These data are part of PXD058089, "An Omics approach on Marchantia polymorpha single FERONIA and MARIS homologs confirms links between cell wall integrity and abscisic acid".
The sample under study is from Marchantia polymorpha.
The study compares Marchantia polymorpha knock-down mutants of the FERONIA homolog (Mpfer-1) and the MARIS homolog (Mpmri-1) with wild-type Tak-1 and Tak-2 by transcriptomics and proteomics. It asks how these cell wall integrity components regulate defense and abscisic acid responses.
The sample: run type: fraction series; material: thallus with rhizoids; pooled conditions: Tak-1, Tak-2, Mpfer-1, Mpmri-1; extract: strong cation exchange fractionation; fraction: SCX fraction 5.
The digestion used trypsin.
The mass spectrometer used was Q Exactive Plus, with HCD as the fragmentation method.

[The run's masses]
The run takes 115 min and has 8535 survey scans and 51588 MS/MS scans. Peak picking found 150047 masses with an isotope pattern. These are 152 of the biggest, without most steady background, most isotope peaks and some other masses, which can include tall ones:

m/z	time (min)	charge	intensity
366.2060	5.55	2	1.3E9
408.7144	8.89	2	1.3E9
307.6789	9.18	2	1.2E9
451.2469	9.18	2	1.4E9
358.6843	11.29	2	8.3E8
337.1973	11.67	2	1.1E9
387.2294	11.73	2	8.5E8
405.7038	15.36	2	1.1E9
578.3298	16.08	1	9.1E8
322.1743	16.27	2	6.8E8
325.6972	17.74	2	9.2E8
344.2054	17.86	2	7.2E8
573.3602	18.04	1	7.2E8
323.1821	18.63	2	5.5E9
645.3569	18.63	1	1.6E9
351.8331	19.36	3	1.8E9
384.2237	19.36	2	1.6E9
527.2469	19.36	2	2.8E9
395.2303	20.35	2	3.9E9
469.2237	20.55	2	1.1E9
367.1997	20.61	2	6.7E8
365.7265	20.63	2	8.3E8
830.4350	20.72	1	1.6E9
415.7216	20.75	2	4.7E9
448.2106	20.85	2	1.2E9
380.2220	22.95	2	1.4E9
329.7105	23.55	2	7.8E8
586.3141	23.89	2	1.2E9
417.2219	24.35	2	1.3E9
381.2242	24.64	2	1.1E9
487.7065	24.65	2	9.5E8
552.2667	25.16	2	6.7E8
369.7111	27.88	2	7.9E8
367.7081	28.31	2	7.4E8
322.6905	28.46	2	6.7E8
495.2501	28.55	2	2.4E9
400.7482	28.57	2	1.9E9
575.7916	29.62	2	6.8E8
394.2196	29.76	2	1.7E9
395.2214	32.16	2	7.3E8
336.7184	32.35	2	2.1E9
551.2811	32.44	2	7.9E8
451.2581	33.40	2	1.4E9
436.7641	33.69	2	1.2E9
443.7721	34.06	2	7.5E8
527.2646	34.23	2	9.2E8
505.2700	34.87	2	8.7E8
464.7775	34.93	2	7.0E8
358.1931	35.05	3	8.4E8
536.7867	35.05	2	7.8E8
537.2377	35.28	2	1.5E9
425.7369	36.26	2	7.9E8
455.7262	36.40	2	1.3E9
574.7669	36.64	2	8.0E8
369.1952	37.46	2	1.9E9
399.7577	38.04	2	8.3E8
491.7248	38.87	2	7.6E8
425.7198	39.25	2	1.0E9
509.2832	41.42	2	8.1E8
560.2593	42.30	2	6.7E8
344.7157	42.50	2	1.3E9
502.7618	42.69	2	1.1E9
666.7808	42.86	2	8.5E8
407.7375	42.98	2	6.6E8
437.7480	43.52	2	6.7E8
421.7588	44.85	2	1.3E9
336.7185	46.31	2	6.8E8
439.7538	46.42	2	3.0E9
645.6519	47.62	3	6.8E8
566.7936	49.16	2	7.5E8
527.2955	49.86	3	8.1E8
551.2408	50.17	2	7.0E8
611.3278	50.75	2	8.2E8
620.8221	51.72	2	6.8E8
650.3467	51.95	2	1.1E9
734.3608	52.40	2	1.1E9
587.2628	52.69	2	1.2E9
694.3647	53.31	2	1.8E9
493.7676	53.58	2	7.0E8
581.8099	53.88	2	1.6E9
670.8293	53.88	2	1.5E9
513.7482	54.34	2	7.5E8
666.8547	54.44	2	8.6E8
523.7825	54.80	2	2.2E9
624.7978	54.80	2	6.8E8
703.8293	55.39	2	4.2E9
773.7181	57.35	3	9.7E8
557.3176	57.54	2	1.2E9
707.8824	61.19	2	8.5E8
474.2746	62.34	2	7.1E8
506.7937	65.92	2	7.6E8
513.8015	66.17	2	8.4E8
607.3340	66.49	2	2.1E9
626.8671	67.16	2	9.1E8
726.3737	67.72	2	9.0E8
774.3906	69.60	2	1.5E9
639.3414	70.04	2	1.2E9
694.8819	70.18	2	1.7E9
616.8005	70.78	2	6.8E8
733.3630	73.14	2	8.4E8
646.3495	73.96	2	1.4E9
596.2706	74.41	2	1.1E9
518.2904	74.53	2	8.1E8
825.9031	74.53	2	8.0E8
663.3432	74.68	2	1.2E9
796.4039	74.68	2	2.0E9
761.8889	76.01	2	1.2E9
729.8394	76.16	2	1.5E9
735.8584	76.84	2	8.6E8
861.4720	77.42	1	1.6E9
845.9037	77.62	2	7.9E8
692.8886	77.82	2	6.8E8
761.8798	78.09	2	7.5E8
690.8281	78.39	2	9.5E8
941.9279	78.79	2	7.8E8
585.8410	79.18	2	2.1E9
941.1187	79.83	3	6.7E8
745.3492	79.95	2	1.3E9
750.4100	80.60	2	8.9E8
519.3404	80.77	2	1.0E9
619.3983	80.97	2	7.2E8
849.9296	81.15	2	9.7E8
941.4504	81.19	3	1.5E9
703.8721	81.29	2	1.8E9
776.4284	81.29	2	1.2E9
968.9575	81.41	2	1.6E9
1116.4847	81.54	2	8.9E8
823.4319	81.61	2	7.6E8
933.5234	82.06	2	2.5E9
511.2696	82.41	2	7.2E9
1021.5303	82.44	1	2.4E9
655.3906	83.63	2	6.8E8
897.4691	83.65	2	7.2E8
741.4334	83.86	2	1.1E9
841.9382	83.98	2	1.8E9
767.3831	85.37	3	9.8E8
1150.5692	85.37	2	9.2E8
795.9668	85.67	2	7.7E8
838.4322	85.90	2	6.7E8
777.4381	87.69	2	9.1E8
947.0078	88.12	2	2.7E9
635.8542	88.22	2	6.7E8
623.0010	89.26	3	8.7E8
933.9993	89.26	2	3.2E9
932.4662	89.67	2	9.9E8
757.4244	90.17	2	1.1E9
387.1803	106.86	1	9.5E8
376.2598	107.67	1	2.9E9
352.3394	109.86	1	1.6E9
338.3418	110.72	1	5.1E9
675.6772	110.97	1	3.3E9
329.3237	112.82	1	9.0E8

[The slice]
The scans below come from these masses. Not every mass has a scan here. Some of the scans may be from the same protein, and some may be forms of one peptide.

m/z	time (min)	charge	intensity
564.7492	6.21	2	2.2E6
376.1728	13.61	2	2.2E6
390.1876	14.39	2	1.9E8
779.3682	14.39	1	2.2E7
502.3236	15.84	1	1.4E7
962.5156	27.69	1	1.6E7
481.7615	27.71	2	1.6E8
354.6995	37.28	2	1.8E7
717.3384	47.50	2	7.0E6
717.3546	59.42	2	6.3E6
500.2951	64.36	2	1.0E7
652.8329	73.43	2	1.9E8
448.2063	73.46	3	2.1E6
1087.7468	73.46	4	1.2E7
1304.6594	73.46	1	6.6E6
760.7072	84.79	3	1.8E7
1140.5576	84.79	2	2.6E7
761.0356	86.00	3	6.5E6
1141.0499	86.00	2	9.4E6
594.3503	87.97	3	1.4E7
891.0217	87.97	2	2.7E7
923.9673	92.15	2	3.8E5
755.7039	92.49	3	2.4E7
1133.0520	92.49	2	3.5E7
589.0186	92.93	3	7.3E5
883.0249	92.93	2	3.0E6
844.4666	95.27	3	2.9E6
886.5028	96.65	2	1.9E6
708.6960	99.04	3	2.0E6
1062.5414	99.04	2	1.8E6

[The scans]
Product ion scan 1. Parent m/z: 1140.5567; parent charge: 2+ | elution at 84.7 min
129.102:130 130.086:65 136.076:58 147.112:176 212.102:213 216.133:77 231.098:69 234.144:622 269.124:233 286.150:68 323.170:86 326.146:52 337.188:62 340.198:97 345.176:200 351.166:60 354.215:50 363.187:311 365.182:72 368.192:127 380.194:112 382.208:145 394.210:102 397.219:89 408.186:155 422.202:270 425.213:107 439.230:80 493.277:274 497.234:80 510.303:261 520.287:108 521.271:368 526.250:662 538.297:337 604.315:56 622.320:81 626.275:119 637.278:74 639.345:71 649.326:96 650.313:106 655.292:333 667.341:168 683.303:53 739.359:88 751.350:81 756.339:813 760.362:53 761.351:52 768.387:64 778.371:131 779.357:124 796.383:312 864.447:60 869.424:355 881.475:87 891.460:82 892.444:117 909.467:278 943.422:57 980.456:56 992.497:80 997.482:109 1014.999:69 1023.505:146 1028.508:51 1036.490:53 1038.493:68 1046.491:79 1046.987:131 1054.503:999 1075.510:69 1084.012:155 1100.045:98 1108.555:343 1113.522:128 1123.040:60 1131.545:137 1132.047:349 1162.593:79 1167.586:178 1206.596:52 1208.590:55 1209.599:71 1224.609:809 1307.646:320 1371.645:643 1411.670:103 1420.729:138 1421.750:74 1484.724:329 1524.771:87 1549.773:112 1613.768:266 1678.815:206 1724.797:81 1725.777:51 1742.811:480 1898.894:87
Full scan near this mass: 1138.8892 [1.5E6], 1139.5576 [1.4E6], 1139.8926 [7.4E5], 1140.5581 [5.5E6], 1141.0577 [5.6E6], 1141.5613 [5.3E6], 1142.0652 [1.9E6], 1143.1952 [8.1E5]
Labelled peaks:
129.10 y1-H2O
130.09 y1-NH3
136.08 imm. Y
147.11 y1
212.10 PN internal
216.13 y2-H2O
231.10 TE internal
234.14 y2
269.12 GPN internal
326.15 GPNG internal
345.18 y3-H2O
354.22 a4
363.19 y3
365.18 b4-NH3
368.19 PNGV internal
382.21 b4
422.20 b5-NH3
439.23 b5
497.23 PNGVE internal
510.30 a6
520.29 b6-H2O
521.27 b6-NH3
526.25 y4
538.30 b6
626.28 PNGVEE internal
637.28 y5-H2O
639.35 a7
649.33 b7-H2O
650.31 b7-NH3
655.29 y5
667.34 b7
756.34 y6
768.39 a8
778.37 b8-H2O
779.36 b8-NH3
796.38 b8
869.42 y7
881.48 a9
891.46 b9-H2O
892.44 b9-NH3
909.47 b9
980.46 y8-NH3
992.50 b10-CH4SO
997.48 y8
1036.49 y9-H2O
1038.49 b10-H2O
1046.49 y19-H2O++
1046.99 y19-NH3++
1054.50 y9
1084.01 y20++
1108.56 precursor-CH4SO++
1113.52 b11
1131.55 precursor-H2O++
1132.05 precursor-NH3++
1167.59 y10
1206.60 y11-H2O
1208.59 b12-H2O
1209.60 b12-H2O isotope
1224.61 y11
1307.65 y12-CH4SO
1371.65 y12
1420.73 y13-CH4SO
1484.72 y13
1524.77 b15
1549.77 y14-CH4SO
1613.77 y14
1678.82 y15-CH4SO
1724.80 y15-H2O
1725.78 y15-NH3
1742.81 y15
1898.89 y17
Putative peptide: LGPNGVEEIM(ox)GLGQITEYESK, very high, 99%

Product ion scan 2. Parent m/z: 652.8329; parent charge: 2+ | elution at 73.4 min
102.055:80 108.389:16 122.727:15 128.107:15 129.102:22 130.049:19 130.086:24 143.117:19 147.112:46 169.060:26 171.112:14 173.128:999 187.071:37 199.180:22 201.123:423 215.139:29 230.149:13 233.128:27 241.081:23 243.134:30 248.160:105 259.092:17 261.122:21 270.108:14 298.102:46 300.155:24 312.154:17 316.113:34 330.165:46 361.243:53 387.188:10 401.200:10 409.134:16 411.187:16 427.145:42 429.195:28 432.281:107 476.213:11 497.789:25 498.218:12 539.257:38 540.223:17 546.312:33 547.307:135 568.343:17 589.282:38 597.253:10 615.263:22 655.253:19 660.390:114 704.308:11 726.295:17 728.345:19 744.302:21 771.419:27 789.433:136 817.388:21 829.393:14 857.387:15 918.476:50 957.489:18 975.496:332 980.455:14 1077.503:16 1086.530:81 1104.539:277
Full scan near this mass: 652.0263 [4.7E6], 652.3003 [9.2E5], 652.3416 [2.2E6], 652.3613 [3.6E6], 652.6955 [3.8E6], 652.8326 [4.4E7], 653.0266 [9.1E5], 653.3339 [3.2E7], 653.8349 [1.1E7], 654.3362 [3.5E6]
Labelled peaks:
102.06 imm. E
129.10 y1-H2O
130.09 y1-NH3
147.11 y1
169.06 EG-H2O internal
173.13 a2
187.07 EG internal
201.12 b2
215.14 LT internal
230.15 y2-H2O
241.08 EE-H2O internal
243.13 LE internal
248.16 y2
259.09 EE internal
298.10 EGE-H2O internal
300.16 LEG internal
312.15 b3-H2O
316.11 EGE internal
330.17 b3
361.24 y3
387.19 b4
401.20 DALT internal
429.20 LEGE internal
432.28 y4
498.22 b5-H2O
547.31 y5
660.39 y6
771.42 y7-H2O
789.43 y7
918.48 y8
957.49 y9-H2O
975.50 y9
1086.53 y10-H2O
1104.54 y10
Putative peptide: SLEGEELDALTK, very high, 99%

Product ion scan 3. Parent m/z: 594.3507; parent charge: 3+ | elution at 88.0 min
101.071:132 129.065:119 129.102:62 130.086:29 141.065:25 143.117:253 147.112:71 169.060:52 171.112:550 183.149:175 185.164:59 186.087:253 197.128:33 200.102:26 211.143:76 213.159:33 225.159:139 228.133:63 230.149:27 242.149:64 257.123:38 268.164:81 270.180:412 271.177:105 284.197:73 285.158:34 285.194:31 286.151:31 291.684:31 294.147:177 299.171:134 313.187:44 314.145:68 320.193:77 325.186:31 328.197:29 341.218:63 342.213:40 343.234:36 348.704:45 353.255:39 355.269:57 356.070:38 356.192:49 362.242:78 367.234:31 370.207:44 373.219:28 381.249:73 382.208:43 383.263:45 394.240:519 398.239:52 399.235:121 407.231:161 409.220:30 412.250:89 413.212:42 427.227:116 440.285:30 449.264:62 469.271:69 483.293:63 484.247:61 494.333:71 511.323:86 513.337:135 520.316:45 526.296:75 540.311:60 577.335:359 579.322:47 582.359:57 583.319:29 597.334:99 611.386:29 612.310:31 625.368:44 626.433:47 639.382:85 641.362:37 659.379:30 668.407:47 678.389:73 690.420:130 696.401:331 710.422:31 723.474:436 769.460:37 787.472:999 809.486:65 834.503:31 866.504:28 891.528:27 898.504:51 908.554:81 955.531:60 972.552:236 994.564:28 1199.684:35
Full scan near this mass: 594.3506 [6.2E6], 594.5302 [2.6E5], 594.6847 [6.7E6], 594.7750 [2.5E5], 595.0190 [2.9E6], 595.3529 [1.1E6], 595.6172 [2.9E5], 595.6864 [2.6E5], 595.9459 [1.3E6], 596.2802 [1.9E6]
Labelled peaks:
101.07 imm. Q
129.07 GA internal
129.10 y1-H2O
130.09 y1-NH3
143.12 a2
147.11 y1
171.11 b2
183.15 PL-CO internal
185.16 VL-CO internal
186.09 GQ internal
200.10 GAA internal
211.14 PL internal
213.16 VL internal
228.13 GGI internal
230.15 y2-CH4SO
242.15 LGA internal
257.12 GAAG internal
268.16 PLG internal
270.18 b3
284.20 AVL internal
294.15 y2
299.17 IGQ internal
313.19 LGAA internal
341.22 AVLG internal
343.23 y3-CH4SO
355.27 a4
356.19 GIGQ internal
362.24 y7-CH4SO++
381.25 PLGL internal
383.26 b4
394.24 y7++
407.23 y3
440.29 b5
494.33 PLGLL internal
511.32 b6
513.34 y5-CH4SO
520.32 y4
577.34 y5
582.36 b7
611.39 a8
639.38 b8
668.41 a9
678.39 b9-H2O
690.42 y6
696.40 b9
723.47 y7-CH4SO
787.47 y7
809.49 b10
866.50 b11
898.50 y8-NH3
908.55 y9-CH4SO
955.53 y9-NH3
972.55 y9
994.56 b12
1199.68 y12
Putative peptide: VAVLGAAGGIGQPLGLLM(ox)K, very high, 99%

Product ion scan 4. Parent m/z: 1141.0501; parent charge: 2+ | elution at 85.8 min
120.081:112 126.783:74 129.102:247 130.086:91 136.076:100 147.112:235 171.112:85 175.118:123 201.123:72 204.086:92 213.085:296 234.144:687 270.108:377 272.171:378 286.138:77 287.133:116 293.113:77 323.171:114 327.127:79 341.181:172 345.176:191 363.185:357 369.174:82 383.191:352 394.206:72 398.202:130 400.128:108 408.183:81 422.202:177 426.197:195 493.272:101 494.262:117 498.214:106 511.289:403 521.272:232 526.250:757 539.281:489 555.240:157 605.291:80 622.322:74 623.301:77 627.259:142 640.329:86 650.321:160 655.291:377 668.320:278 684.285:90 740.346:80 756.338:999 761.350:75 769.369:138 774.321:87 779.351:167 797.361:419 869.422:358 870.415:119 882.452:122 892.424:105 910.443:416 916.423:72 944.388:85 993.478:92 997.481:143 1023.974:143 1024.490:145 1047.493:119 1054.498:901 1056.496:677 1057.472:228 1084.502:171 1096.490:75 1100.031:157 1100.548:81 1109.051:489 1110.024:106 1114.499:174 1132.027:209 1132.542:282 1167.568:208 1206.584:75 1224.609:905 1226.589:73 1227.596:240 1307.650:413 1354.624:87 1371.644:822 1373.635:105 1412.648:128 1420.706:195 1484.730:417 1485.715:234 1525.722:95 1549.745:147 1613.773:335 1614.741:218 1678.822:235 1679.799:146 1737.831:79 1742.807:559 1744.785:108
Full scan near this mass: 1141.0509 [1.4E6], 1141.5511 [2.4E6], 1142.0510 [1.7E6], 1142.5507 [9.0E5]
Compared with scan 1, this peptide measures about 0.99 Da heavier. The peaks in common include scan 1's y8, y9, y10, y11, y12, y13, y14 and y15. Shifted by that mass: scan 1's b4 to 383.19, b6 to 539.28, b7 to 668.32, b8 to 797.36, b9 to 910.44.
Labelled peaks:
129.10 y1-H2O
130.09 y1-NH3
136.08 imm. Y
147.11 y1
171.11 b2
213.09 PN(deam) internal
234.14 y2
270.11 GPN(deam) internal
286.14 GVE internal
293.11 EY internal
327.13 GPN(deam)G internal
345.18 y3-H2O
363.19 y3
369.17 PN(deam)GV internal
383.19 b4
422.20 b5-H2O
498.21 PN(deam)GVE internal
511.29 a6
521.27 b6-H2O
526.25 y4
539.28 b6
627.26 PN(deam)GVEE internal
640.33 a7
650.32 b7-H2O
655.29 y5
668.32 b7
756.34 y6
769.37 a8
779.35 b8-H2O
797.36 b8
869.42 y7
882.45 a9
892.42 b9-H2O
910.44 b9
993.48 b10-CH4SO
997.48 y8
1047.49 y19-NH3++
1054.50 y9
1057.47 b10
1084.50 y20++
1096.49 b11-H2O
1109.05 precursor-CH4SO++
1114.50 b11
1132.03 precursor-H2O++
1132.54 precursor-NH3++
1167.57 y10
1206.58 y11-H2O
1224.61 y11
1227.60 b12
1307.65 y12-CH4SO
1354.62 y12-NH3
1371.64 y12
1412.65 b14
1484.73 y13
1613.77 y14
1737.83 b17-H2O
1742.81 y15
Putative peptide: LGPN(deam)GVEEIM(ox)GLGQITEYESK, very high, 98%

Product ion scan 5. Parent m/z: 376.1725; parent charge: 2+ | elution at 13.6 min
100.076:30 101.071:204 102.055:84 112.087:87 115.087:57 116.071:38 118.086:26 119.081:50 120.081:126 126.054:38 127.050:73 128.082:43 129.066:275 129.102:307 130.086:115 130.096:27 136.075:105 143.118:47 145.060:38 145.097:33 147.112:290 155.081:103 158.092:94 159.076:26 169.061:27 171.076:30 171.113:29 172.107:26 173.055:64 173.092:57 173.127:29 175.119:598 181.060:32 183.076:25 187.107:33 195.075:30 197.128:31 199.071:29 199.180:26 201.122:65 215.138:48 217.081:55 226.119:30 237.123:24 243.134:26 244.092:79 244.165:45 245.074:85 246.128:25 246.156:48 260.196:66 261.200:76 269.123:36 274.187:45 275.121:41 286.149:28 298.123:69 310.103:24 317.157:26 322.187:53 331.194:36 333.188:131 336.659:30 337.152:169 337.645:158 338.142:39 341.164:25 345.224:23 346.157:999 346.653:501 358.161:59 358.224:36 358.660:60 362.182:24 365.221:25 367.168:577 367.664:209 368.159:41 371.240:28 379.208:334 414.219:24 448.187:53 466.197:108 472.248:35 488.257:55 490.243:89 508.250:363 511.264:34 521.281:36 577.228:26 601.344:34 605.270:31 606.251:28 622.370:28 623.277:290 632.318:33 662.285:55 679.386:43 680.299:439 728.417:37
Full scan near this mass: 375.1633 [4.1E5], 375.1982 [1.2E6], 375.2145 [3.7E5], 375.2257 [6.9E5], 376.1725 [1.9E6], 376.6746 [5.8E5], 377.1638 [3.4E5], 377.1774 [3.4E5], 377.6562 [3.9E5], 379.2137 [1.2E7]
Labelled peaks:
101.07 a2
102.06 imm. E
112.09 imm. R-NH3
120.08 imm. F
129.07 b2
145.06 GD-CO internal
158.09 y1-NH3
173.06 GD internal
175.12 y1
217.08 DE-CO internal
244.09 b3
245.07 DE internal
322.19 y2
362.18 y3-NH3
367.17 precursor-H2O++
379.21 y3
490.24 y4-H2O
508.25 y4
577.23 b6
605.27 y5-H2O
606.25 y5-NH3
623.28 y5
662.29 y6-H2O
680.30 y6
Putative peptide: AGDEGFR, very high, 99%

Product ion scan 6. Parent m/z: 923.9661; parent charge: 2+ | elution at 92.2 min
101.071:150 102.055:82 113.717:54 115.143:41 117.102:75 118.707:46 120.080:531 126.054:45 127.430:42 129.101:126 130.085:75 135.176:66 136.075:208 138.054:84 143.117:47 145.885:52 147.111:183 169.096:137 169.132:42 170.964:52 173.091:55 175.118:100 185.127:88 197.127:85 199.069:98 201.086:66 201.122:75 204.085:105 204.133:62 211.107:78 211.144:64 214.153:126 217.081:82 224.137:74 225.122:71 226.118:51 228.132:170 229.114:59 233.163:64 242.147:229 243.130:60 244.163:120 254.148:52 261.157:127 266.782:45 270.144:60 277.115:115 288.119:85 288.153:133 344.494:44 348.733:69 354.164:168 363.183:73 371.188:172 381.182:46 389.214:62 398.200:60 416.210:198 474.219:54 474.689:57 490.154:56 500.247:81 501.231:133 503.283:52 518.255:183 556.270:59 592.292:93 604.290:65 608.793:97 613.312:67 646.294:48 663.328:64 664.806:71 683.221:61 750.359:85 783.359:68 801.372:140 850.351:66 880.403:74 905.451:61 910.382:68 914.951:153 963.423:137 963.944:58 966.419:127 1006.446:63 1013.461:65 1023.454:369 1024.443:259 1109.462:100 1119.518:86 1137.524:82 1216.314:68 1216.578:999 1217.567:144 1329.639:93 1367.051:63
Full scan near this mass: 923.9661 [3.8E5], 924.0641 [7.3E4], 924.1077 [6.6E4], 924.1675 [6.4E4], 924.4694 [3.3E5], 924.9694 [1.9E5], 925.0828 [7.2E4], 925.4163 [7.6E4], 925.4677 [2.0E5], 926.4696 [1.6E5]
Labelled peaks:
101.07 a1
102.06 imm. E
120.08 imm. F
129.10 y1-H2O
130.09 y1-NH3
147.11 y1
204.13 y2
214.15 a2
224.14 b2-H2O
225.12 b2-NH3
242.15 b2
254.15 PGV internal
354.16 b3-NH3
371.19 b3
398.20 y4-H2O
416.21 y4
500.25 b4-H2O
501.23 b4-NH3
503.28 LEFL internal
518.26 b4
604.29 y6
608.79 y12++
850.35 y8
914.95 precursor-H2O++
963.42 y9
1119.52 y11
1216.58 y12
Putative peptide: QLEFLPGVLMDSTPN(deam)GK, high, 95%

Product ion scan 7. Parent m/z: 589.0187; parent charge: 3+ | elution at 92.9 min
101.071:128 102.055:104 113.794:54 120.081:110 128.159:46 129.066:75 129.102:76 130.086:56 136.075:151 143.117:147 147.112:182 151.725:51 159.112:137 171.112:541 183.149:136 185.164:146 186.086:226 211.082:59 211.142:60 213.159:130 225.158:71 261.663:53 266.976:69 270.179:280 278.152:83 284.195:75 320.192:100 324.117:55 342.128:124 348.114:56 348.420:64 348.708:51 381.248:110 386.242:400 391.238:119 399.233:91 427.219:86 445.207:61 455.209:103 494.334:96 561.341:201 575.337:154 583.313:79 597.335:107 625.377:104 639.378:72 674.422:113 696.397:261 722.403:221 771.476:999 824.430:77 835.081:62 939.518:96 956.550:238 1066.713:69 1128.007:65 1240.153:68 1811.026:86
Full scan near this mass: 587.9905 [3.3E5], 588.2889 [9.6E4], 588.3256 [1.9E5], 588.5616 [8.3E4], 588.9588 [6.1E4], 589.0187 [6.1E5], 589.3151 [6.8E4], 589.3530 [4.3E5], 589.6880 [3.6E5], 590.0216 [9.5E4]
Against scan 3, the neutral mass is about 16.00 Da lighter. Shared peaks include scan 3's b2, b3, b8, b9 and y1. Moved by the same mass: scan 3's y2 to 278.15, y3 to 391.24, y5 to 561.34, y6 to 674.42, y7 to 771.48.
Labelled peaks:
101.07 imm. Q
129.07 GA internal
129.10 y1-H2O
130.09 y1-NH3
143.12 a2
147.11 y1
171.11 b2
183.15 PL-CO internal
185.16 VL-CO internal
186.09 GQ internal
211.14 PL internal
213.16 VL internal
270.18 b3
278.15 y2
284.20 AVL internal
381.25 PLGL internal
386.24 y7++
391.24 y3
494.33 PLGLL internal
561.34 y5
639.38 b8
674.42 y6
696.40 b9
771.48 y7
939.52 y9-NH3
956.55 y9
Putative peptide: VAVLGAAGGIGQPLGLLMK, very high, 99%

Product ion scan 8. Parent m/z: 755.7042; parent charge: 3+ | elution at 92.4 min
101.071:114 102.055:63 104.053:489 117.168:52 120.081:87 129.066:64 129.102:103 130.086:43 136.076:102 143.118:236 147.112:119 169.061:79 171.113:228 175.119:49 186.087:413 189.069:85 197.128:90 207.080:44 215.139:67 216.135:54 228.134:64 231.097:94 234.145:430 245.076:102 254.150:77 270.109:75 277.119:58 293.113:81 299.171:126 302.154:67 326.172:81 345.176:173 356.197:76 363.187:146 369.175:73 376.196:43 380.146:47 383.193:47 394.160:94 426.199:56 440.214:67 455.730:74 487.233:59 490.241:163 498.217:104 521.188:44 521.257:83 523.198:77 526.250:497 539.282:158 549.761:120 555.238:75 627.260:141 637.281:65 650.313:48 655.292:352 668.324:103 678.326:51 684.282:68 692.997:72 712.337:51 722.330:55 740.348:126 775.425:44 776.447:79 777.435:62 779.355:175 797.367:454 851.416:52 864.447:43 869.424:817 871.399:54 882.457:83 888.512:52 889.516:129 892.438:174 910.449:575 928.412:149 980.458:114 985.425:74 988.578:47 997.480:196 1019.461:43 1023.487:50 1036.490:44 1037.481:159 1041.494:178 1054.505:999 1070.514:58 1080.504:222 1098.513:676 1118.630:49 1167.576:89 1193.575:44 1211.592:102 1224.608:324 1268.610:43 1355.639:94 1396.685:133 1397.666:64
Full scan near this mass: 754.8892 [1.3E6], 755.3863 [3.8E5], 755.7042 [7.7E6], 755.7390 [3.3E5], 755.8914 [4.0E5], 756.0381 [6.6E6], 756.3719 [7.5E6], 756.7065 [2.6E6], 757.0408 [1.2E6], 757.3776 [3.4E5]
Against scan 4, this peptide measures about 15.99 Da lighter. Recurring here: that scan's y2, y3, y4, y5, y7, y8, y9 and y11. Shifted by that mass: that scan's b10 to 1041.49, b11 to 1098.51, b12 to 1211.59, y12 to 1355.64.
Labelled peaks:
101.07 imm. Q
102.06 imm. E
104.05 imm. M
129.10 y1-H2O
130.09 y1-NH3
136.08 imm. Y
143.12 a2
147.11 y1
171.11 b2
186.09 GQ internal
189.07 MG internal
197.13 IT-H2O internal
215.14 IT internal
216.14 y2-H2O
228.13 GLG internal
231.10 TE internal
234.15 y2
270.11 GPN(deam) internal
293.11 EY internal
299.17 LGQ internal
302.15 IMG internal
345.18 y3-H2O
363.19 y3
369.18 PN(deam)GV internal
380.15 YES internal
383.19 b4
394.16 TEY internal
440.21 b5
490.24 y8-H2O++
498.22 PN(deam)GVE internal
526.25 y4
539.28 b6
627.26 PN(deam)GVEE internal
637.28 y5-H2O
650.31 b7-H2O
655.29 y5
668.32 b7
678.33 y12++
779.36 b8-H2O
797.37 b8
851.42 y7-H2O
869.42 y7
882.46 a9
892.44 b9-H2O
910.45 b9
980.46 y8-NH3
997.48 y8
1023.49 b10-H2O
1036.49 y9-H2O
1037.48 y9-NH3
1041.49 b10
1054.51 y9
1070.51 a11
1080.50 b11-H2O
1098.51 b11
1193.58 b12-H2O
1211.59 b12
1224.61 y11
1268.61 b13
1355.64 y12
1396.69 b14
Putative peptide: LGPN(deam)GVEEIMGLGQITEYESK, high, 95%

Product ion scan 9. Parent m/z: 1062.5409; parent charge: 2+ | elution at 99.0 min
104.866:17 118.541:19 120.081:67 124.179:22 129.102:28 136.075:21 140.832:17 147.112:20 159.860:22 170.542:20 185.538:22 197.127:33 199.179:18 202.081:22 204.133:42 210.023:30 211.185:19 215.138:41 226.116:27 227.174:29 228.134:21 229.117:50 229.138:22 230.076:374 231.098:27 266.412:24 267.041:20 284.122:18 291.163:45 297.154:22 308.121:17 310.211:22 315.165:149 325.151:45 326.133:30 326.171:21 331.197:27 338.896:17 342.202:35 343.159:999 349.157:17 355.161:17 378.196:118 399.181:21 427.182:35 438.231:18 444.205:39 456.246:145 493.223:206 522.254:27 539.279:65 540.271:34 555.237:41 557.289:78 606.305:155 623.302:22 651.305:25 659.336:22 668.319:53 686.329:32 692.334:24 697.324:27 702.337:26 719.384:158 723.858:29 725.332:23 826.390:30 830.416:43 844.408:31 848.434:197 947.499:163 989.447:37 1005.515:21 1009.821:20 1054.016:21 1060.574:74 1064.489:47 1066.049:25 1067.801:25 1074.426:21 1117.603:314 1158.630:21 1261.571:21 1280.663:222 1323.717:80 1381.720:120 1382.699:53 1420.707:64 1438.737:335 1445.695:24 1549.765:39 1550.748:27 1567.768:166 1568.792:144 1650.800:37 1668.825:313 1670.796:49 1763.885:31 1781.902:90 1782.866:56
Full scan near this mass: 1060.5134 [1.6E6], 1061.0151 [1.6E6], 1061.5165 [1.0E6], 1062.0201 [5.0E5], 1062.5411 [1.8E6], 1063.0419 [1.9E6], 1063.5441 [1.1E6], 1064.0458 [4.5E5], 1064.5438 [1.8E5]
Labelled peaks:
129.10 y1-H2O
136.08 imm. Y
147.11 y1
197.13 LT-H2O internal
199.18 LL-CO internal
202.08 a2
204.13 y2
215.14 LT internal
227.17 LL internal
229.12 DL internal
230.08 b2
231.10 TE internal
291.16 y3
315.17 a3
325.15 b3-H2O
326.13 b3-NH3
342.20 DLL internal
343.16 b3
378.20 y4
438.23 b4-H2O
456.25 b4
493.22 y5
539.28 b5-H2O
540.27 b5-NH3
557.29 b5
606.31 y6
668.32 b6-H2O
686.33 b6
719.38 y7
725.33 b7-H2O
826.39 b8-H2O
830.42 y8-H2O
844.41 b8
848.43 y8
947.50 y9
989.45 b9-H2O
1005.52 y19++
1054.02 precursor-NH3++
1060.57 y10
1064.49 b10
1117.60 y11
1280.66 y12
1381.72 y13
1420.71 y14-H2O
1438.74 y14
1549.77 y15-H2O
1550.75 y15-NH3
1567.77 y15
1650.80 y16-H2O
1668.83 y16
1763.89 y17-H2O
1781.90 y17
Putative peptide: NDLLTEGTYGLVELLDSSGK, very high, 99%

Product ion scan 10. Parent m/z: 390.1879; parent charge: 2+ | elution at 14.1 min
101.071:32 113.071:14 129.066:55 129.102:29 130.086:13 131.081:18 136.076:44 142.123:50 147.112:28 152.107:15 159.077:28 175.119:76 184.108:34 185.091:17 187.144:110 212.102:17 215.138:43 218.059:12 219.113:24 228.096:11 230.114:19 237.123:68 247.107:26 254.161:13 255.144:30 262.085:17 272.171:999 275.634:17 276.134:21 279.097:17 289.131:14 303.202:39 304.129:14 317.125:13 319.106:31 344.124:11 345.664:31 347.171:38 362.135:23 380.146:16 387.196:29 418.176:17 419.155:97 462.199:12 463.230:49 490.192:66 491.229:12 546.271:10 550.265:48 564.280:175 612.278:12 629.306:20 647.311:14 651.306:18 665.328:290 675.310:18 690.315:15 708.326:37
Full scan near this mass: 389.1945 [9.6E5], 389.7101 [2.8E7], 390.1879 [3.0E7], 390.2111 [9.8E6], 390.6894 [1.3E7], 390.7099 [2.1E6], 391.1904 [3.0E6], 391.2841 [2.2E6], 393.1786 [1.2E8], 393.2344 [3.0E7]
Labelled peaks:
101.07 a2
129.07 b2
131.08 GT-CO internal
136.08 imm. Y
159.08 GT internal
175.12 y1
212.10 b3-H2O
230.11 b3
254.16 y2-H2O
255.14 y2-NH3
272.17 y2
275.63 y4++
279.10 YD internal
345.66 y6-H2O++
362.14 TYD-H2O internal
380.15 TYD internal
387.20 y3
490.19 b5-H2O
550.27 y4
651.31 y5
690.32 y6-H2O
708.33 y6
Putative peptide: AGTYDPR, very high, 99%
Apparently also in the isolation window: ITTC(cam)GVK, charge 2, m/z 389.71; its peaks: y1 147.11, b2 215.14, y3 303.20, y4 463.23, y5 564.28, y6 665.33

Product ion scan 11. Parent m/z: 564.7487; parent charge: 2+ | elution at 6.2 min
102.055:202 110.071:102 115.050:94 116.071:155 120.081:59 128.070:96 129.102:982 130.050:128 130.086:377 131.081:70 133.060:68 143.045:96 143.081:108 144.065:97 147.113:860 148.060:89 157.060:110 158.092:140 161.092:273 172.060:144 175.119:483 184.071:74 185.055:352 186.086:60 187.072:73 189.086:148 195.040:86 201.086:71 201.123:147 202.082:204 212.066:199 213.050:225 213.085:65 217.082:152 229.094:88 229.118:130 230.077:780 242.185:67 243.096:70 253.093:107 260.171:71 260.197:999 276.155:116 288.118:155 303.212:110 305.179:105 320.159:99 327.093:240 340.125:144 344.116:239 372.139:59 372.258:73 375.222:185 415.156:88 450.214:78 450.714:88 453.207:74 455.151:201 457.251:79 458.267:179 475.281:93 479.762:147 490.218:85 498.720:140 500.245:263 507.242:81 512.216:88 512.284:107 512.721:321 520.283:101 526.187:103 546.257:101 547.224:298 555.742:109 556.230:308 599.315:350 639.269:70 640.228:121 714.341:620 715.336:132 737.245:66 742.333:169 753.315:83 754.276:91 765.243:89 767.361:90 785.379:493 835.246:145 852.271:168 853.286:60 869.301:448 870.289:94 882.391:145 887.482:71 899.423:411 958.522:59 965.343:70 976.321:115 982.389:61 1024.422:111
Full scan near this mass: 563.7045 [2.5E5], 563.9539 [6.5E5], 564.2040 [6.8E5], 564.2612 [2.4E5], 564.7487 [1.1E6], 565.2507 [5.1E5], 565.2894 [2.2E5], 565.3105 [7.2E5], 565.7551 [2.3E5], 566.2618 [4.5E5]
Labelled peaks:
110.07 imm. H
129.10 y1-H2O
130.09 y1-NH3
147.11 y1
158.09 NA-CO internal
186.09 NA internal
187.07 AD internal
201.12 DI-CO internal
202.08 a2
212.07 b2-H2O
213.05 b2-NH3
229.09 NN internal
229.12 DI internal
230.08 b2
242.19 y2-H2O
253.09 HD internal
260.20 y2
327.09 b3-NH3
340.13 DSH internal
344.12 b3
375.22 y3
415.16 b4
450.21 y8++
450.71 y8++ isotope
453.21 SHDI internal
455.15 DSHD internal
498.72 y9-NH3++
512.28 y4
555.74 precursor-H2O++
556.23 precursor-NH3++
599.32 y5
714.34 y6
737.25 b7-NH3
754.28 b7
767.36 y7-H2O
785.38 y7
852.27 b8-NH3
869.30 b8
882.39 y8-NH3
899.42 y8
982.39 b9
Putative peptide: DNNADSHDIK, very high, 99%

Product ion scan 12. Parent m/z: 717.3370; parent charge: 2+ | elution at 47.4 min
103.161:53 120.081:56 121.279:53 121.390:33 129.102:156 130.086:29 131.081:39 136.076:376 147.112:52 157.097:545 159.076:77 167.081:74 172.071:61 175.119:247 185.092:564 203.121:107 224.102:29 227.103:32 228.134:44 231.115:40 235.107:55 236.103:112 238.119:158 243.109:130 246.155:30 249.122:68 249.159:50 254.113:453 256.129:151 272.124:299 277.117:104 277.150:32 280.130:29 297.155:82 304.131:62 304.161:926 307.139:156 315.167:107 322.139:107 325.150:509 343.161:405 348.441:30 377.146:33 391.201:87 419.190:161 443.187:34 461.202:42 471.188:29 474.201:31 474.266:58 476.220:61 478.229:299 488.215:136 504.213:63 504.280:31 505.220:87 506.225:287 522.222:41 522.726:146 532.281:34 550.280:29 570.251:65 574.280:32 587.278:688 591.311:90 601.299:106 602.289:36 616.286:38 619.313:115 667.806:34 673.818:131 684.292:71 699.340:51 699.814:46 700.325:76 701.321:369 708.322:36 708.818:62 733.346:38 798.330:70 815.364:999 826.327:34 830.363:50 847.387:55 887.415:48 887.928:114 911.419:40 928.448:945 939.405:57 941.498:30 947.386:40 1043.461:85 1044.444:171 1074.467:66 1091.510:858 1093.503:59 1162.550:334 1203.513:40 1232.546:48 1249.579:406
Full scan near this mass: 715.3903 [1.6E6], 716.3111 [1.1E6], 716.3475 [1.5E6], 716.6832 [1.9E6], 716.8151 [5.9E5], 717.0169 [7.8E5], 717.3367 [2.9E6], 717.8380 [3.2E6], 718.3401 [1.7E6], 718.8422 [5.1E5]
Labelled peaks:
131.08 SA-CO internal
136.08 imm. Y
157.10 a2
159.08 SA internal
167.08 b2-H2O
175.12 y1
185.09 b2
228.13 LN internal
235.11 AY internal
238.12 PSA-H2O internal
254.11 b3-H2O
256.13 PSA internal
272.12 b3
304.13 SAY-H2O internal
304.16 y2
315.17 a4
322.14 SAY internal
325.15 b4-H2O
343.16 b4
391.20 YLN internal
419.19 y3
478.23 a5
488.22 b5-H2O
506.23 b5
570.25 y5-NH3
587.28 y5
591.31 a6
601.30 b6-H2O
616.29 y11-H2O++
619.31 b6
673.82 y12++
684.29 y6-NH3
701.32 y6
708.82 precursor-NH3++
733.35 b7
798.33 y7-NH3
815.36 y7
830.36 b8-NH3
847.39 b8
911.42 y8-NH3
928.45 y8
1091.51 y9
1162.55 y10
1232.55 y11-NH3
1249.58 y11
Putative peptide: SPSAYLNNPADER, very high, 99%

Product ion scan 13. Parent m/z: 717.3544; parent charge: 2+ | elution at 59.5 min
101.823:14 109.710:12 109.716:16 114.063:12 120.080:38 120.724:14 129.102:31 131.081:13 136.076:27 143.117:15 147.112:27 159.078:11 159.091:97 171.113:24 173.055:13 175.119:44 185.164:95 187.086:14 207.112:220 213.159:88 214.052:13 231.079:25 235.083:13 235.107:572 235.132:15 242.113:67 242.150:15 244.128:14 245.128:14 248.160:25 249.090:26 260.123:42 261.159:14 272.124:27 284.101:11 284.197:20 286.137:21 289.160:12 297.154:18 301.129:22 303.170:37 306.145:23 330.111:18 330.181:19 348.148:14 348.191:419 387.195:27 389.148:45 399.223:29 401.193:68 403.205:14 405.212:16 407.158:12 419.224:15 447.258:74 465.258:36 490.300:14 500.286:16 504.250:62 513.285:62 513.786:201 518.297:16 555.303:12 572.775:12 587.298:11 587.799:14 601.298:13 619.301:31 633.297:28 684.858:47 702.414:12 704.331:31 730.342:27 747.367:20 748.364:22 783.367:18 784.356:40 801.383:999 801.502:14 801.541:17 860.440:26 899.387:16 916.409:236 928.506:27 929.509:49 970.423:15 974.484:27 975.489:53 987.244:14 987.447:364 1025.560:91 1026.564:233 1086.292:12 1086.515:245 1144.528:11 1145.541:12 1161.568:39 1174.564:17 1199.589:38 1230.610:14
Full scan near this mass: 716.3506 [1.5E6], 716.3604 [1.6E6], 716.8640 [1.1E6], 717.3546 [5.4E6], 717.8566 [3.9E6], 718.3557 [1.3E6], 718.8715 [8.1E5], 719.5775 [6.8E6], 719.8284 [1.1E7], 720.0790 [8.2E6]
Labelled peaks:
120.08 imm. F
143.12 VA-CO internal
171.11 VA internal
175.12 y1
185.16 IV-CO internal
207.11 a2
213.16 IV internal
235.11 b2
261.16 FI internal
284.20 IVA internal
286.14 VAD internal
289.16 y2
330.18 b3-H2O
348.19 b3
399.22 IVAD internal
401.19 y7++
403.21 y3
447.26 b4
490.30 a5
500.29 b5-H2O
504.25 y4
518.30 b5
633.30 y5
704.33 y6
783.37 y7-H2O
784.36 y7-NH3
801.38 y7
899.39 y8-NH3
916.41 y8
970.42 y9-NH3
987.45 y9
1086.52 y10
1145.54 b11
1199.59 y11
Putative peptide: SFIVADPAETNNR, very high, 99%

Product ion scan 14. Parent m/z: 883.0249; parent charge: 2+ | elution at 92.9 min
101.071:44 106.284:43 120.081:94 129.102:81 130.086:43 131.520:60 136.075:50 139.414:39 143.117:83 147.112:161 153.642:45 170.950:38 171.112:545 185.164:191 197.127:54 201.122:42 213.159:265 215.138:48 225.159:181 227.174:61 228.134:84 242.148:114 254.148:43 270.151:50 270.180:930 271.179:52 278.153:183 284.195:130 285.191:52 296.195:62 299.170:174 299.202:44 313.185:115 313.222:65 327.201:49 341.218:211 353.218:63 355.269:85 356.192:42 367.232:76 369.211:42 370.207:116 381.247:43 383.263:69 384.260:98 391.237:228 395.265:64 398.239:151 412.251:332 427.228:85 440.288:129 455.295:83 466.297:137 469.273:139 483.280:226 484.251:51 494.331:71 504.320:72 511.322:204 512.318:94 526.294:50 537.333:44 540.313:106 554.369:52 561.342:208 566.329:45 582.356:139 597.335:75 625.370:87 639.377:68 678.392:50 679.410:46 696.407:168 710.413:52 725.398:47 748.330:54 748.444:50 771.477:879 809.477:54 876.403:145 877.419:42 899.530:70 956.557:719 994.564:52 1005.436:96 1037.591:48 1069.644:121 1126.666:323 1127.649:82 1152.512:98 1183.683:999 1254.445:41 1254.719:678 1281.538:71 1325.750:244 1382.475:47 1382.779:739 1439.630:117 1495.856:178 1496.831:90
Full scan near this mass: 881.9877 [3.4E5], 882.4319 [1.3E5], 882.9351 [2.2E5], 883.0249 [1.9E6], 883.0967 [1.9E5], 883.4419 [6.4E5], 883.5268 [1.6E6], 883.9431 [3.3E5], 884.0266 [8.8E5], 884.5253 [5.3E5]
The same neutral mass as scan 7, at another charge and at about the same time. Recurring here: that scan's b8, b9, y1, y2, y3, y5, y7 and y9.
Labelled peaks:
101.07 imm. Q
129.10 y1-H2O
130.09 y1-NH3
143.12 a2
147.11 y1
171.11 b2
185.16 VL-CO internal
213.16 VL internal
227.17 LL internal
228.13 GGI internal
242.15 LGA internal
270.18 b3
278.15 y2
284.20 AVL internal
299.17 IGQ internal
313.19 LGAA internal
341.22 AVLG internal
355.27 a4
356.19 GIGQ internal
381.25 PLGL internal
383.26 b4
391.24 y3
440.29 b5
494.33 PLGLL internal
504.32 y4
511.32 b6
554.37 a7
561.34 y5
582.36 b7
625.37 PLGLLM internal
639.38 b8
678.39 b9-H2O
696.41 b9
771.48 y7
899.53 y8
956.56 y9
994.56 b12
1069.64 y10
1126.67 y11
1183.68 y12
1254.72 y13
1325.75 y14
1382.78 y15
1495.86 y16
Putative peptide: VAVLGAAGGIGQPLGLLMK, very high, 99%

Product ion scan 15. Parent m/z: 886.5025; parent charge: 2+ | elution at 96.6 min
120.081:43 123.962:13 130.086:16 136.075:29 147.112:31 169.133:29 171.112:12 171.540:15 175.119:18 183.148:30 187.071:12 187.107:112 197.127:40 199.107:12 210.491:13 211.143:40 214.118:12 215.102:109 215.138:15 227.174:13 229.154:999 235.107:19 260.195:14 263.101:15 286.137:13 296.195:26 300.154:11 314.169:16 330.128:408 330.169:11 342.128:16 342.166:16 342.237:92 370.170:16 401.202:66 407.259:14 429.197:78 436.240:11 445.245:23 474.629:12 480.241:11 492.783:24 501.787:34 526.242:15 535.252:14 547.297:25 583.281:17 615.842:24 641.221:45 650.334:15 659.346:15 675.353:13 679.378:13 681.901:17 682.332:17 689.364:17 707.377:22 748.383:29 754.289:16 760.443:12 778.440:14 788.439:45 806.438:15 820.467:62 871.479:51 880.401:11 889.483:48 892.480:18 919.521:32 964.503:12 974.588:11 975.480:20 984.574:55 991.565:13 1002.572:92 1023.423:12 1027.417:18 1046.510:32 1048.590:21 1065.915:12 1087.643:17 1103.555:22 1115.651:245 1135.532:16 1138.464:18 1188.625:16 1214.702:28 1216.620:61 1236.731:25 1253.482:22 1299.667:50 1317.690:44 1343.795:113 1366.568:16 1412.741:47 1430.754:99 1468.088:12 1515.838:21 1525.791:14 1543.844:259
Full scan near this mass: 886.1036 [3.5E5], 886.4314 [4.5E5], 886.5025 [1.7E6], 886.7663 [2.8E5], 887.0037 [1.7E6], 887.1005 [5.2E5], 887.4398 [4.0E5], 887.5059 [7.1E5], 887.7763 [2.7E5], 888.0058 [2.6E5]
Labelled peaks:
169.13 VP-CO internal
171.11 GI internal
187.11 a2
197.13 VP internal
211.14 y2-H2O
214.12 VGG internal
215.10 b2
215.14 IT internal
227.17 IL internal
229.15 y2
296.20 VPV internal
314.17 VDV internal
330.13 b3
342.24 y3
401.20 a4
429.20 b4
526.24 b5
547.30 PVVGGH internal
650.33 b14-H2O++
659.35 b14++
975.48 b10
1046.51 b11
1103.56 b12
1188.63 a13
1216.62 b13
1299.67 b14-H2O
1317.69 b14
1343.80 y14
1412.74 b15-H2O
1430.75 b15
1515.84 a16
1543.84 b16
Putative peptide: DVDVPVVGGHAGITILPL, very high, 98%

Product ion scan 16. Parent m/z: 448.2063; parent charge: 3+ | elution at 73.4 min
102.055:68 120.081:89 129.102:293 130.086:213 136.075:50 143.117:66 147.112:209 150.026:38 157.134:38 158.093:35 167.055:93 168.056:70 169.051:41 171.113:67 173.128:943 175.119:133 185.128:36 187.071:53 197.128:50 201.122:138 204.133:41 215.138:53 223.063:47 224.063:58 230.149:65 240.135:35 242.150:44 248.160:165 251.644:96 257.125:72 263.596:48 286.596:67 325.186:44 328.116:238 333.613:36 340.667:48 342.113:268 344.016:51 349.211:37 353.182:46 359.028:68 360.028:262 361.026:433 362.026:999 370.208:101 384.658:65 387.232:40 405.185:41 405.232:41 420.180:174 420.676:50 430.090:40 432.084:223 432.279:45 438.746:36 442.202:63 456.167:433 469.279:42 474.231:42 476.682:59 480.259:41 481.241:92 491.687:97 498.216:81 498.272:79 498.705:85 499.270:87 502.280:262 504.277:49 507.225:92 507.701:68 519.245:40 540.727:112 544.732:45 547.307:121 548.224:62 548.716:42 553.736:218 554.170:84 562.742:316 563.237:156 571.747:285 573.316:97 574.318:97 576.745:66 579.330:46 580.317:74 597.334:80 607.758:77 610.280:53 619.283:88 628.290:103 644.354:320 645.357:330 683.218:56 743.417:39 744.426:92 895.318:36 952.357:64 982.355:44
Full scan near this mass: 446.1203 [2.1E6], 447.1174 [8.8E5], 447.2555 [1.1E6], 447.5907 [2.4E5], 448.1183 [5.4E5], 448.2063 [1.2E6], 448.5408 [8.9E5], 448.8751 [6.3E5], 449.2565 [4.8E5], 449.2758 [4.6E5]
Relative to scan 2, the neutral mass is about 37.95 Da heavier. The peaks in common include that scan's b2, y1, y2, y4 and y5.
Labelled peaks:
102.06 imm. E
129.10 y1-H2O
130.09 y1-NH3
147.11 y1
173.13 a2
201.12 b2
230.15 y2-H2O
248.16 y2
432.28 y4
442.20 precursor-H2O+++
498.22 y9-H2O++
507.23 y9++
547.31 y5
554.17 b5
562.74 y10-H2O++
563.24 y10-NH3++
571.75 y10++
619.28 y11-H2O++
628.29 y11++
683.22 b6
982.36 b9
Putative peptide: SLEGEELDALTK with a calcium ion in place of two protons (+37.947 Da) (unlocalised), high, 90%

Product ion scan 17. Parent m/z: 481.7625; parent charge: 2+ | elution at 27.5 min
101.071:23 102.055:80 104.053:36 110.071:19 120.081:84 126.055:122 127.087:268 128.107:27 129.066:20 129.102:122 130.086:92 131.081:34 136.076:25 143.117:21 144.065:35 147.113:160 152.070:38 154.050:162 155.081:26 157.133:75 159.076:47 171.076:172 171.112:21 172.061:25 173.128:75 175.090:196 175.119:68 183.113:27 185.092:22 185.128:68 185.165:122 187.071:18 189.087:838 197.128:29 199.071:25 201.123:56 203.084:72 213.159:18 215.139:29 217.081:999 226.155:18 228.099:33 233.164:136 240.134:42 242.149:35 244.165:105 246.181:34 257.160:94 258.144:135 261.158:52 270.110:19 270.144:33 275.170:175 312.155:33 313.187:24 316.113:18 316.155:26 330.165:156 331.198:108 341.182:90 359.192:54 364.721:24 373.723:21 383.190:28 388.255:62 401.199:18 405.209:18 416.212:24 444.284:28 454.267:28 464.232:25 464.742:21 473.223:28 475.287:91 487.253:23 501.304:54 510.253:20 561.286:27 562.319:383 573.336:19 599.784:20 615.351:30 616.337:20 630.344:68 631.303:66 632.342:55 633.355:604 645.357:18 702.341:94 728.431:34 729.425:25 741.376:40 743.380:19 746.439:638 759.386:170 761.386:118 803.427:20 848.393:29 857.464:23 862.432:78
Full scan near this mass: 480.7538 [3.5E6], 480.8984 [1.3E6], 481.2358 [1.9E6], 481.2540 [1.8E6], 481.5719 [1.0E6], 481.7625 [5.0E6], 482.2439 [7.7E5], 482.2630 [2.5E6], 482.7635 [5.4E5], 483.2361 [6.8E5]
Labelled peaks:
101.07 imm. Q
102.06 imm. E
129.10 y1-H2O
130.09 y1-NH3
131.08 AS-CO internal
147.11 y1
157.13 LA-CO internal
159.08 AS internal
173.13 SI-CO internal
183.11 SI-H2O internal
185.13 LA internal
189.09 a2
199.07 b2-H2O
201.12 SI internal
217.08 b2
242.15 IQ internal
257.16 y2-H2O
258.14 y2-NH3
275.17 y2
312.16 b3-H2O
330.17 b3
359.19 LASS internal
364.72 y7-H2O++
373.72 y7++
383.19 b4-H2O
388.26 y3
401.20 b4
416.21 SSIQ internal
475.29 y4
562.32 y5
615.35 y6-H2O
633.36 y6
728.43 y7-H2O
746.44 y7
857.46 y8-H2O
Putative peptide: SELASSIQK, very high, 99%

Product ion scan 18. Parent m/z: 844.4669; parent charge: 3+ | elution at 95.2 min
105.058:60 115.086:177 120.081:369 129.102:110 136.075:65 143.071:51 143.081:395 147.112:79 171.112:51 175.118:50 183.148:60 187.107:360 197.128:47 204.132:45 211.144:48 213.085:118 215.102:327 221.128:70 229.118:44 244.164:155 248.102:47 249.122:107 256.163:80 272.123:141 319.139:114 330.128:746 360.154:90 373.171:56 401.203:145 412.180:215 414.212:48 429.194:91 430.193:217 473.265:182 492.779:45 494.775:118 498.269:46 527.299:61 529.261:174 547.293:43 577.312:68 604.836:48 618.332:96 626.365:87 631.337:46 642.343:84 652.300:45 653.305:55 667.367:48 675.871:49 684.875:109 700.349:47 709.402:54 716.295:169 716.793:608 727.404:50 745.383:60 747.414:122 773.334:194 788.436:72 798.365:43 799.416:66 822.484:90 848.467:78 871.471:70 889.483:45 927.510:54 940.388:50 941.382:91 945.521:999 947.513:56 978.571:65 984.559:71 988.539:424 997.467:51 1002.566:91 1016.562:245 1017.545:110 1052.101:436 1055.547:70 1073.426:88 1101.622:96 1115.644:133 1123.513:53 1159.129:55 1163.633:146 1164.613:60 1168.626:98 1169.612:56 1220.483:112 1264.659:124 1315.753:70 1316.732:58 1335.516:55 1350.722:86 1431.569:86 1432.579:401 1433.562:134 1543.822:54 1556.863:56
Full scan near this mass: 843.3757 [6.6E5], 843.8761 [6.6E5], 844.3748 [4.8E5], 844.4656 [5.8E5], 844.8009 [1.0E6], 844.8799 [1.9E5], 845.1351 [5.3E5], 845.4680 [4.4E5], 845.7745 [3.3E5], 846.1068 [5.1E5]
Compared with scan 15, this peptide measures about 759.39 Da heavier. Shared peaks include that scan's b2, b3 and b4. Shifted by that mass: that scan's y2 to 988.54 (y9 here), y3 to 1101.62 (y10 here).
Labelled peaks:
120.08 imm. F
129.10 y1-H2O
147.11 y1
187.11 a2
215.10 b2
244.16 y2
256.16 VVG internal
330.13 b3
401.20 a4
429.19 b4
494.78 y9++
547.29 PVVGGH internal
631.34 y6
945.52 y19-NH3++
988.54 y9
1052.10 y21++
1101.62 y10
1315.75 y12
Putative peptide: DVDVPVVGGHAGITILPLFSQATPK, high, 90%

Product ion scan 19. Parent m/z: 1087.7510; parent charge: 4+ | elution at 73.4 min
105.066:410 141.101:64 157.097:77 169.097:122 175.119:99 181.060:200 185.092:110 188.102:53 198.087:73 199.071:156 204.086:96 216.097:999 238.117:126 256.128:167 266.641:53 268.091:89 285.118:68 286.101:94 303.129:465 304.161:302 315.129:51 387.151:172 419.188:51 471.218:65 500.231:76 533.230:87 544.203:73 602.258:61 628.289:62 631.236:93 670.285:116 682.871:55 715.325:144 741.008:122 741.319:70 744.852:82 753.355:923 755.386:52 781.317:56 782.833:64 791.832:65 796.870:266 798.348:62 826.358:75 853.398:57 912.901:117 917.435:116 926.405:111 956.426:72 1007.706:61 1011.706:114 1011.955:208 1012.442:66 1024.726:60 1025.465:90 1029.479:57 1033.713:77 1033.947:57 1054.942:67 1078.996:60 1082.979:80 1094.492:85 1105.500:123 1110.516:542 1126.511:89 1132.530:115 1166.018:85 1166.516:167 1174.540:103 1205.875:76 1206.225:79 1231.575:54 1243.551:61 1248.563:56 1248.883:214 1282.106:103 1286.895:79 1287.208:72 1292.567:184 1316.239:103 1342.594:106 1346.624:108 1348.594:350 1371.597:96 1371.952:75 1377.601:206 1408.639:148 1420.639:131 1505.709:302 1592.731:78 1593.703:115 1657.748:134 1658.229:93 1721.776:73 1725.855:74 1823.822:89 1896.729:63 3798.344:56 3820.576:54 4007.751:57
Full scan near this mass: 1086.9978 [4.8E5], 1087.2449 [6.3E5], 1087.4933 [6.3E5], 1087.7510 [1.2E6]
Labelled peaks: -
Putative peptide: no reliable match

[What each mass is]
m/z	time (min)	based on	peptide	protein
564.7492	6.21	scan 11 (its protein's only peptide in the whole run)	DNNADSHDIK	Tubulin-specific chaperone A (A0A176VYZ6) (rests on one peptide)
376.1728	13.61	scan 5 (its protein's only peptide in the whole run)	AGDEGFR	Glycerol-3-phosphate dehydrogenase [NAD(+)] (A0A176VGK7) (rests on one peptide)
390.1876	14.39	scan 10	AGTYDPR	Malate dehydrogenase (A0A176VHL4)
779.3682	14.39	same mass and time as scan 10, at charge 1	AGTYDPR	Malate dehydrogenase (A0A176VHL4)
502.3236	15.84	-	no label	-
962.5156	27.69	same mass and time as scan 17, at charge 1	SELASSIQK	Malate dehydrogenase (A0A176VHL4)
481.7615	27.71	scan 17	SELASSIQK	Malate dehydrogenase (A0A176VHL4)
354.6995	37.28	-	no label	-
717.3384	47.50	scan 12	SPSAYLNNPADER	Neutral ceramidase (A0A176VUQ0)
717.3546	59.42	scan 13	SFIVADPAETNNR	Neutral ceramidase (A0A176VUQ0)
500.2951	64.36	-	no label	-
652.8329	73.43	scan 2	SLEGEELDALTK	Malate dehydrogenase (A0A176VHL4)
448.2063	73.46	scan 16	SLEGEELDALTK plus a calcium ion in place of two protons (+37.947 Da), site not determined	Malate dehydrogenase (A0A176VHL4)
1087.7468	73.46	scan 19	no label	-
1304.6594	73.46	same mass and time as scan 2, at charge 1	SLEGEELDALTK	Malate dehydrogenase (A0A176VHL4)
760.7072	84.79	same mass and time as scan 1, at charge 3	LGPNGVEEIM(ox)GLGQITEYESK	Malate dehydrogenase (A0A176VHL4)
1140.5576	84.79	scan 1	LGPNGVEEIM(ox)GLGQITEYESK	Malate dehydrogenase (A0A176VHL4)
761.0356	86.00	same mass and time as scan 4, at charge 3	LGPN(deam)GVEEIM(ox)GLGQITEYESK	Malate dehydrogenase (A0A176VHL4)
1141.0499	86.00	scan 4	LGPN(deam)GVEEIM(ox)GLGQITEYESK	Malate dehydrogenase (A0A176VHL4)
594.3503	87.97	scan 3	VAVLGAAGGIGQPLGLLM(ox)K	Malate dehydrogenase (A0A176VHL4)
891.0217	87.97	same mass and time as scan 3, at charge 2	VAVLGAAGGIGQPLGLLM(ox)K	Malate dehydrogenase (A0A176VHL4)
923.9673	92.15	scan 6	QLEFLPGVLMDSTPN(deam)GK	Neutral ceramidase (A0A176VUQ0)
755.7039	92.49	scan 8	LGPN(deam)GVEEIMGLGQITEYESK	Malate dehydrogenase (A0A176VHL4)
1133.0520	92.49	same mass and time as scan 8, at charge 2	LGPN(deam)GVEEIMGLGQITEYESK	Malate dehydrogenase (A0A176VHL4)
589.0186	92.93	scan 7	VAVLGAAGGIGQPLGLLMK	Malate dehydrogenase (A0A176VHL4)
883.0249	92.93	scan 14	VAVLGAAGGIGQPLGLLMK	Malate dehydrogenase (A0A176VHL4)
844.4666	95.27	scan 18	DVDVPVVGGHAGITILPLFSQATPK	Malate dehydrogenase (A0A176VHL4)
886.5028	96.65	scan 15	DVDVPVVGGHAGITILPL	Malate dehydrogenase (A0A176VHL4)
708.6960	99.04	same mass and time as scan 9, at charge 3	NDLLTEGTYGLVELLDSSGK	Neutral ceramidase (A0A176VUQ0)
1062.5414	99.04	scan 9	NDLLTEGTYGLVELLDSSGK	Neutral ceramidase (A0A176VUQ0)

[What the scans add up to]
- Scans 1, 2, 3, 4, 7, 8, 10, 14, 15, 16, 17 and 18: 7 peptides of Malate dehydrogenase (AXG93_4905s1040, A0A176VHL4). These scans cover residues 37-55, 168-174, 201-225, 227-238, 305-325 and 332-340 of its 348 residues.
- Scans 6, 9, 12 and 13: 4 peptides of Neutral ceramidase (AXG93_3042s1070, A0A176VUQ0). These scans cover residues 77-89, 195-207, 636-652 and 684-703 of its 775 residues.